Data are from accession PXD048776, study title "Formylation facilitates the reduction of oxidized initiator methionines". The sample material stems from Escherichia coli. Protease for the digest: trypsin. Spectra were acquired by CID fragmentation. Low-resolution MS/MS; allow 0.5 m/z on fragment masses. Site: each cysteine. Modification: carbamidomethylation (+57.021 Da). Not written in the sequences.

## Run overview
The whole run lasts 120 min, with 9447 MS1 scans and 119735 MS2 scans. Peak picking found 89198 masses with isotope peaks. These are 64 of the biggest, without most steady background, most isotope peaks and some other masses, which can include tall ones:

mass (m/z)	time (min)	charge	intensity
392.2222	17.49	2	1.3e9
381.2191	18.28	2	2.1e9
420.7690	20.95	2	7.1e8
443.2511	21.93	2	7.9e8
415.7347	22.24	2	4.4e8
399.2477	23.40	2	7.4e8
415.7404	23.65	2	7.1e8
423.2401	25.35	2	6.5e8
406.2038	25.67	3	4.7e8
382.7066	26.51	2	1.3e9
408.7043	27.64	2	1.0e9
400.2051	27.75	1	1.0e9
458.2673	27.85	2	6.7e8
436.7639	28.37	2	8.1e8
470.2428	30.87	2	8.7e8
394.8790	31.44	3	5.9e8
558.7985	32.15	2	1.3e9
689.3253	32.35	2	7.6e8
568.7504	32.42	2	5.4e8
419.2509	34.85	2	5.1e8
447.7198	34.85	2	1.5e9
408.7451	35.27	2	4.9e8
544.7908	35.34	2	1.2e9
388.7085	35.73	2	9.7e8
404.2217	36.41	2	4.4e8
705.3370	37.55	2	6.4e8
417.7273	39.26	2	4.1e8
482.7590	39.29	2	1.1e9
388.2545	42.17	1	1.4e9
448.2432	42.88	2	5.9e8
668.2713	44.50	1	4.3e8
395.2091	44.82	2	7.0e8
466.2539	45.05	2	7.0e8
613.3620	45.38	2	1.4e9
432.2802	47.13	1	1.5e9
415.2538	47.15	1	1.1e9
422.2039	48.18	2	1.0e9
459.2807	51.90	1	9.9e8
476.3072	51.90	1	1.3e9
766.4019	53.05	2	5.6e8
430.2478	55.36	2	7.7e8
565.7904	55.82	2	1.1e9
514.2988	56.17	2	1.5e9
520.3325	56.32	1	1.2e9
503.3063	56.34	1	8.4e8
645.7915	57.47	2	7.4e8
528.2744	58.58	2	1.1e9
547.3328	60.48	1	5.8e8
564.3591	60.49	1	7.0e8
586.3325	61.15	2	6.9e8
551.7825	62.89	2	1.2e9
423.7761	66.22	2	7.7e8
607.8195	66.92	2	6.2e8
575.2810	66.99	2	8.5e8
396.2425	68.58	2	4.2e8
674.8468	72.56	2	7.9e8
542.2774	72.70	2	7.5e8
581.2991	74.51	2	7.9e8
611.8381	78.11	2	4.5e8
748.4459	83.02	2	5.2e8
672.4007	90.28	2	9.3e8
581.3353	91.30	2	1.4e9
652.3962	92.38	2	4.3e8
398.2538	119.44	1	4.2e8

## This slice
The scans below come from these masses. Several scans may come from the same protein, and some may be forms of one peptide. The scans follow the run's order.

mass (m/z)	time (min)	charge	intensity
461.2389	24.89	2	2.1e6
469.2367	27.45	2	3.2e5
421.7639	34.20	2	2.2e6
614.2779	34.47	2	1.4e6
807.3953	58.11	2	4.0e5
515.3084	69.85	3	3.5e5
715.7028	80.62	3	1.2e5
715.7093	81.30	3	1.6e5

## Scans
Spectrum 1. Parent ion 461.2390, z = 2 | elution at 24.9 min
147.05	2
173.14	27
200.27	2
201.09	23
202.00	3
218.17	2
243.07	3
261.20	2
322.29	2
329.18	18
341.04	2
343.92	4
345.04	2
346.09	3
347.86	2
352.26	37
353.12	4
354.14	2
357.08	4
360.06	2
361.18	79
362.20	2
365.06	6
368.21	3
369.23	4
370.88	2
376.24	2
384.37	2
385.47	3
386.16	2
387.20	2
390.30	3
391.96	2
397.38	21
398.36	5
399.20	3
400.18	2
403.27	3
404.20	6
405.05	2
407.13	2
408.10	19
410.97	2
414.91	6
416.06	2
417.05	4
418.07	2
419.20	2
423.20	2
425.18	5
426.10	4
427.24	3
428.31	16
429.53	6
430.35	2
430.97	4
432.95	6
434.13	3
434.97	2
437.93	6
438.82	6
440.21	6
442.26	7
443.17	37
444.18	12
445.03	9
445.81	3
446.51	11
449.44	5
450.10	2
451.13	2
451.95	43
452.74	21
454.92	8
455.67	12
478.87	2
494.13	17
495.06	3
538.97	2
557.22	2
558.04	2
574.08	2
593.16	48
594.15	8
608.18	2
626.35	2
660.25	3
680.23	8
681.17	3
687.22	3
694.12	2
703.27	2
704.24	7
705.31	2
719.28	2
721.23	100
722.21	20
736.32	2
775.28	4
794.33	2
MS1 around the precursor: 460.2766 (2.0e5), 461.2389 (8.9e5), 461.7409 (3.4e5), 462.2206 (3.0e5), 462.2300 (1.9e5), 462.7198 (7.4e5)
Candidate sequences: {"SIQVEM[Oxidation]AK": "99%"}
Annotation: 173.14 is a2+ | 201.09 is b2+ | 329.18 is b3+ | 352.26 is y6-H2O++ | 361.18 is y6++ | 365.06 is y3+ | 428.31 is b4+ | 451.95 is precursor-H2O++ | 494.13 is y4+ | 495.06 is y4+ iso1 | 557.22 is b5+ | 593.16 is y5+ | 594.15 is y5+ iso1 | 687.22 is b6-NH3+ | 703.27 is y6-H2O+ | 721.23 is y6+ | 722.21 is y6+ iso1 | 775.28 is b7+

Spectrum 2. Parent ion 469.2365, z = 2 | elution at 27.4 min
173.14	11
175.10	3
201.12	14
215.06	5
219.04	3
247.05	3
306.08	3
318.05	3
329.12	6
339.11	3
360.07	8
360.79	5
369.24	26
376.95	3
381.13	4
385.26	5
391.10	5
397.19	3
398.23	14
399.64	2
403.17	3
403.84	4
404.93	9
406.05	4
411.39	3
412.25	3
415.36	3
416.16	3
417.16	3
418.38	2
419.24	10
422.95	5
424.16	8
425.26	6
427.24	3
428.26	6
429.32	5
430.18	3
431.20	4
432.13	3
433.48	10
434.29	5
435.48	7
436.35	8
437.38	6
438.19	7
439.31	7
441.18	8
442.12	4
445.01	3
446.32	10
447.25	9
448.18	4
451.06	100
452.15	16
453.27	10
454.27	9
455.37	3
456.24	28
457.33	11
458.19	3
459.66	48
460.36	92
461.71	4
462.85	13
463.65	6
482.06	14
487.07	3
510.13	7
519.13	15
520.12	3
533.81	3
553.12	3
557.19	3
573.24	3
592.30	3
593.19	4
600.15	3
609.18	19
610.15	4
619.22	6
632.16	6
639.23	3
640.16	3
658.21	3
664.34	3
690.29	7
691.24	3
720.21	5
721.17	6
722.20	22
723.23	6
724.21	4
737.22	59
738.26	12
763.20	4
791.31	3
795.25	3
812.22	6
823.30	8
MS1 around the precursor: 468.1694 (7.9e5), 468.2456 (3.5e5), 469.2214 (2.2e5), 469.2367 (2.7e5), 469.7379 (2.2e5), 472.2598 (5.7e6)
Relative to scan 1, this peptide measures about 16.00 Da heavier. Recurring here: scan 1's b2+, b3+, b4+ and b5+. Shifted by that mass: that scan's b7+ to 791.31, y3+ to 381.13, y4+ to 510.13, y5+ to 609.18, y6+ to 737.22.
Candidate sequences: {"SIQVEM[Dioxidation]AK": "90%"}
Annotation: 173.14 is a2+ | 201.12 is b2+ | 329.12 is b3+ | 369.24 is y6++ | 381.13 is y3+ | 428.26 is b4+ | 460.36 is precursor-H2O++ | 510.13 is y4+ | 557.19 is b5+ | 609.18 is y5+ | 610.15 is y5+ iso1 | 737.22 is y6+ | 738.26 is y6+ iso1 | 791.31 is b7+

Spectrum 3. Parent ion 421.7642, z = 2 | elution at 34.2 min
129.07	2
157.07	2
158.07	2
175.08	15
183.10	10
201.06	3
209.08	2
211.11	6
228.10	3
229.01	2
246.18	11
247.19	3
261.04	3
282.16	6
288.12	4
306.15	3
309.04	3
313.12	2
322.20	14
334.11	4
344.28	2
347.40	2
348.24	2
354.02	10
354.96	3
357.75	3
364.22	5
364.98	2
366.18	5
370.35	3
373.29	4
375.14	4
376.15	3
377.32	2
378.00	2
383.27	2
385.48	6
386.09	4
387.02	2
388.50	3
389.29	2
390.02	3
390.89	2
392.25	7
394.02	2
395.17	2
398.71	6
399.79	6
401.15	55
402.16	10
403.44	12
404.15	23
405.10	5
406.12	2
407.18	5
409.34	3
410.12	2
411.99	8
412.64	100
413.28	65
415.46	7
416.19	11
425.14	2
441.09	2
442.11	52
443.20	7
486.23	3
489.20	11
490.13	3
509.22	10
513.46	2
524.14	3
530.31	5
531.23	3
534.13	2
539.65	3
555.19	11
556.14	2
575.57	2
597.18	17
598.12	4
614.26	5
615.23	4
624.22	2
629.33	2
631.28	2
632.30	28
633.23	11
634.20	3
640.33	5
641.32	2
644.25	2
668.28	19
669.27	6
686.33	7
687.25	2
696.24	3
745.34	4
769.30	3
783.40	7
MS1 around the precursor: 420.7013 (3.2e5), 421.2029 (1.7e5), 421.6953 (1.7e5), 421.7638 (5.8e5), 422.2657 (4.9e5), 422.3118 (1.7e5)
Candidate sequences: {"RAVDILR": "95%"}
Annotation: 129.07 is a1+ | 175.08 is y1+ | 211.11 is b2-NH3+ | 228.10 is b2+ | 288.12 is y2+ | 309.04 is b3-H2O+ | 401.15 is y3+ | 402.16 is y3+ iso1 | 412.64 is precursor-H2O++ | 425.14 is b4-NH3+ | 442.11 is b4+ | 443.20 is b4+ iso1 | 555.19 is b5+ | 556.14 is b5+ iso1 | 597.18 is y5-H2O+ | 598.12 is y5-H2O+ iso1 | 668.28 is b6+ | 686.33 is y6+ | 687.25 is y6+ iso1

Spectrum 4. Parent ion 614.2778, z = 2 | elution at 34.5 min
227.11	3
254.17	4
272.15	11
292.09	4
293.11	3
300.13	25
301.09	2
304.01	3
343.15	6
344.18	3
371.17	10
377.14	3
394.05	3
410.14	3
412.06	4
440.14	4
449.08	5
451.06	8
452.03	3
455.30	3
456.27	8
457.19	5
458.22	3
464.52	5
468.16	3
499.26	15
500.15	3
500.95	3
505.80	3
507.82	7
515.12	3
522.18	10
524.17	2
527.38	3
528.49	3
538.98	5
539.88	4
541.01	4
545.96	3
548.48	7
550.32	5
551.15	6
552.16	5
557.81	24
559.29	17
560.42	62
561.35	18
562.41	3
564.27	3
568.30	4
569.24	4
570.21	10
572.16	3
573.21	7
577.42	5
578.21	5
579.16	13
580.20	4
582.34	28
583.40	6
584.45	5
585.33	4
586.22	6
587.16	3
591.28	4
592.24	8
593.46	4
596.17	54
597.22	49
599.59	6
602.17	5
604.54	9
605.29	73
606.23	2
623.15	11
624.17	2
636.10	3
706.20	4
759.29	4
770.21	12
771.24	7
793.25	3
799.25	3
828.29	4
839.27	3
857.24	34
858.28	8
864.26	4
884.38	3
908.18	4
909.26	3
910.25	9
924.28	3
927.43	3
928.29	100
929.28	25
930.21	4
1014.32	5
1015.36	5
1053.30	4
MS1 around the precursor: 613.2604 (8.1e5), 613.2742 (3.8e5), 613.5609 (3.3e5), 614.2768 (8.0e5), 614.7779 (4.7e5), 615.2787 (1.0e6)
Candidate sequences: {"IWASM[Oxidation]TAM[Oxidation]ER": "99%"}
Annotation: 272.15 is a2+ | 300.13 is b2+ | 304.01 is y2+ | 343.15 is a3+ | 371.17 is b3+ | 440.14 is b4-H2O+ | 451.06 is y3+ | 452.03 is y3+ iso1 | 522.18 is y4+ | 557.81 is y9++ | 605.29 is precursor-H2O++ | 623.15 is y5+ | 624.17 is y5+ iso1 | 706.20 is b6+ | 759.29 is b7-H2O+ | 770.21 is y6+ | 771.24 is y6+ iso1 | 839.27 is y7-H2O+ | 857.24 is y7+ | 858.28 is y7+ iso1 | 910.25 is y8-H2O+ | 924.28 is b8+ | 928.29 is y8+ | 929.28 is y8+ iso1 | 1053.30 is b9+

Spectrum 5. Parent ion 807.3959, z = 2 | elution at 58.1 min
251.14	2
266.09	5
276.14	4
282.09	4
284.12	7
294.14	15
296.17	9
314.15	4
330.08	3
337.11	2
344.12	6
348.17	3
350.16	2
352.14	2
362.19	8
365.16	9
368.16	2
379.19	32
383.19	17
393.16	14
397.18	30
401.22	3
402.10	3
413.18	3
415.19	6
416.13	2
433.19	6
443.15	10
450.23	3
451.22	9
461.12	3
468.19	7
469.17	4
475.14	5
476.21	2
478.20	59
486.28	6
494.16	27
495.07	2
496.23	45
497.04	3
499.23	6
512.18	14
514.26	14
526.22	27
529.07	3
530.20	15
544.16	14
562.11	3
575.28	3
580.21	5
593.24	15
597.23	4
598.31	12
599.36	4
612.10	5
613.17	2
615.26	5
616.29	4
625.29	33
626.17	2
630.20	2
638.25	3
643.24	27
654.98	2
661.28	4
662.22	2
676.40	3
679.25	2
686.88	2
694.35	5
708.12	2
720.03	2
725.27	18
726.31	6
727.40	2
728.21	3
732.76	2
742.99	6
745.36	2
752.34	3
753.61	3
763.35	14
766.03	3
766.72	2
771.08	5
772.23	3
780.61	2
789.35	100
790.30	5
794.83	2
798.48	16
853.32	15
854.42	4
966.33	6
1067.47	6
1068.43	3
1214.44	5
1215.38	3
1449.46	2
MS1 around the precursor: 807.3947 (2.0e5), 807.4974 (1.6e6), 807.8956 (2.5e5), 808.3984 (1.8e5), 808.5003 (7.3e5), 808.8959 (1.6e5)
Candidate sequences: {"ENGVM[Oxidation]TLQSYTQVK": "90%"}
Annotation: 284.12 is b3-NH3+ | 383.19 is b4-NH3+ | 529.07 is b5-H2O+ | 530.20 is b5-NH3+ | 630.20 is b6-H2O+ | 638.25 is y5+ | 725.27 is y6+ | 726.31 is y6+ iso1 | 798.48 is precursor-H2O++ | 853.32 is y7+ | 854.42 is y7+ iso1 | 1067.47 is y9+ | 1068.43 is y9+ iso1

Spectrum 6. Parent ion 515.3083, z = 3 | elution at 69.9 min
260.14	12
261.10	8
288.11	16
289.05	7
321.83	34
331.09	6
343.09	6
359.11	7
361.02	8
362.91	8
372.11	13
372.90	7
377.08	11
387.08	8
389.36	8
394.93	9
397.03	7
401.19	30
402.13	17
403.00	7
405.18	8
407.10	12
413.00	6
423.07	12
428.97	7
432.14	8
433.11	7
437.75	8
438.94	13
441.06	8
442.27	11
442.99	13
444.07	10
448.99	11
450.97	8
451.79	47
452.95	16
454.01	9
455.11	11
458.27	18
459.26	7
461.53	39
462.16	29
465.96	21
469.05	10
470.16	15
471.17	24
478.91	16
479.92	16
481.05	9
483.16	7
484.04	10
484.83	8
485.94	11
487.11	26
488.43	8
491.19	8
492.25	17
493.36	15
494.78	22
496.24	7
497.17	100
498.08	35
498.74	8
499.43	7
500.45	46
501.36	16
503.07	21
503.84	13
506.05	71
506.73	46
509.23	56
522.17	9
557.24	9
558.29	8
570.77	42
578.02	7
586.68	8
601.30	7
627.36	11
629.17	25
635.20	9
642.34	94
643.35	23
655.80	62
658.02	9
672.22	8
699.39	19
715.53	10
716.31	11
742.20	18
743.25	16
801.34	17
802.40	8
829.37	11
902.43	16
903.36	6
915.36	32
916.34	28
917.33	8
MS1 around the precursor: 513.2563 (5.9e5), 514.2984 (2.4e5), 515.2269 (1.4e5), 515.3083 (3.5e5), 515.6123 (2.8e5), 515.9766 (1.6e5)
Candidate sequences: {"IFKPSEVTPLTALK": "99%"}
Annotation: 260.14 is y2+ | 321.83 is y6++ | 331.09 is y3+ | 389.36 is b3+ | 401.19 is b7++ | 432.14 is y4+ | 451.79 is b8++ | 500.45 is b9++ | 509.23 is precursor-H2O+++ | 642.34 is y6+ or y12++ | 699.39 is b13++ | 801.34 is b7+ | 802.40 is b7+ iso1 | 902.43 is b8+ | 903.36 is b8+ iso1

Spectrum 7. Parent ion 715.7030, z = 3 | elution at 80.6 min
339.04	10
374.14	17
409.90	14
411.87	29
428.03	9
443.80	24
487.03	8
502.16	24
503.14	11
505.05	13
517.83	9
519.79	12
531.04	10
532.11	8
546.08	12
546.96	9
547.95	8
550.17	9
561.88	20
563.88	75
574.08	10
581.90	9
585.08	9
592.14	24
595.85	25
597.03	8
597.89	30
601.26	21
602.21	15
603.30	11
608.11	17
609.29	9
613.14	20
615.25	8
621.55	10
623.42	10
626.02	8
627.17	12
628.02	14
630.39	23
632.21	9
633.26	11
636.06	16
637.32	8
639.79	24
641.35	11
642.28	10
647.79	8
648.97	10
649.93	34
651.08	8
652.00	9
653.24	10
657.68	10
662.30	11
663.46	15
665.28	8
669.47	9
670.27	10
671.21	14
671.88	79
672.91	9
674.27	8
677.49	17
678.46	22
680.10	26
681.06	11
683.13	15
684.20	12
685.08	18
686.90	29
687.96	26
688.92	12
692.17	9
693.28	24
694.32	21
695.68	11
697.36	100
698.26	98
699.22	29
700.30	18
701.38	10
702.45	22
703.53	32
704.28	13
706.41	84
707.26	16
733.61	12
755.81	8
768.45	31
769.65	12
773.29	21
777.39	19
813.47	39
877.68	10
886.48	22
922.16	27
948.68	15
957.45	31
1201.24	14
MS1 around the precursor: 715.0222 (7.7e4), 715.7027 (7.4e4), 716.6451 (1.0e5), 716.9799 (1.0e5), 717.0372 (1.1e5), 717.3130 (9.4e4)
Candidate sequences: {"TFETINPAN[Deamidated]GNVLATVQAAGR": "80%", "TFETINPANGN[Deamidated]VLATVQAAGR": "10%", "TFETIN[Deamidated]PANGNVLATVQAAGR": "5%"}
Annotation, taking the likeliest candidate: 374.14 is y4+ | 502.16 is y5+ | 503.14 is y5+ iso1 | 592.14 is b5+ | 601.26 is y6+ | 630.39 is b12++ | 671.88 is y14++ | 686.90 is b13++ | 702.45 is y7+ | 706.41 is b6+ | 707.26 is b6+ iso1 | 773.29 is y8+ or b15++ | 777.39 is y16++ | 813.47 is b16-H2O++ | 886.48 is y9+ or b17++ | 922.16 is b18++ | 957.45 is b19++

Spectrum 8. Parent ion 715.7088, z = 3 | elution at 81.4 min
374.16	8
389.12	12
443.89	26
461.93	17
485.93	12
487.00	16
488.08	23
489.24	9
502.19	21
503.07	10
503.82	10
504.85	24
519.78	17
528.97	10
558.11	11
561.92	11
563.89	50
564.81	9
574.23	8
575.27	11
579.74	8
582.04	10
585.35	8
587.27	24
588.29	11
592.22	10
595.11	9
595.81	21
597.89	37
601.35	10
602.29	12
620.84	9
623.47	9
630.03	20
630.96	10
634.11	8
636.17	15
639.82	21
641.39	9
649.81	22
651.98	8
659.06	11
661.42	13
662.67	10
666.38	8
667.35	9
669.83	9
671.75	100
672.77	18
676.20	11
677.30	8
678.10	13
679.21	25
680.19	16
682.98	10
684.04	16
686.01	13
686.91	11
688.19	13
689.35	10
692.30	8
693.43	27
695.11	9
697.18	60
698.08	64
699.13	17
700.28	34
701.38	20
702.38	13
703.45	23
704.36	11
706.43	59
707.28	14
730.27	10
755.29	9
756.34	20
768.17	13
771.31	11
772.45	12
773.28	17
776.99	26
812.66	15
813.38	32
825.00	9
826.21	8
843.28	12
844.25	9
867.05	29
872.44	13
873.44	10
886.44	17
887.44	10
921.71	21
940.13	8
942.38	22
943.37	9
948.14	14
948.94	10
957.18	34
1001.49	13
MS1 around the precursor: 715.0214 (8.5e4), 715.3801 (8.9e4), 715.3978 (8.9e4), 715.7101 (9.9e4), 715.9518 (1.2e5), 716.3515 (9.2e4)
Candidate sequences: {"TFETINPANGNVLATVQAAGR isolated at M+1": "99%"}
Annotation: 374.16 is y4+ | 502.19 is y5+ | 592.22 is b5+ | 601.35 is y6+ | 630.03 is b12++ | 671.75 is y14++ | 706.43 is b6+ | 707.28 is b6+ iso1 | 772.45 is b15++ | 773.28 is y8+ | 776.99 is y16++ | 886.44 is y9+ | 887.44 is y9+ iso1 | 921.71 is b18++ | 957.18 is b19++

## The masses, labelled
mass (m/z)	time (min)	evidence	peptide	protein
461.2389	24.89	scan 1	SIQVEM[Oxidation]AK	betB
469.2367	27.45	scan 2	SIQVEM[Dioxidation]AK	betB
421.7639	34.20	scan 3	RAVDILR	betB
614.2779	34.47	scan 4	IWASM[Oxidation]TAM[Oxidation]ER	betB
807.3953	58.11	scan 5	ENGVM[Oxidation]TLQSYTQVK	betB
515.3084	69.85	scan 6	IFKPSEVTPLTALK	betB
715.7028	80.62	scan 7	TFETINPAN[Deamidated]GNVLATVQAAGR (site uncertain)	betB
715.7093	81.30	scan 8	TFETINPANGNVLATVQAAGR isolated at M+1	betB

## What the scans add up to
- Scans 1, 2, 3, 4, 5, 6, 7 and 8: 6 peptides of Betaine aldehyde dehydrogenase (betB, P17445). These scans cover residues 23-43, 59-68, 74-80, 174-187 and 464-485 of its 490 residues.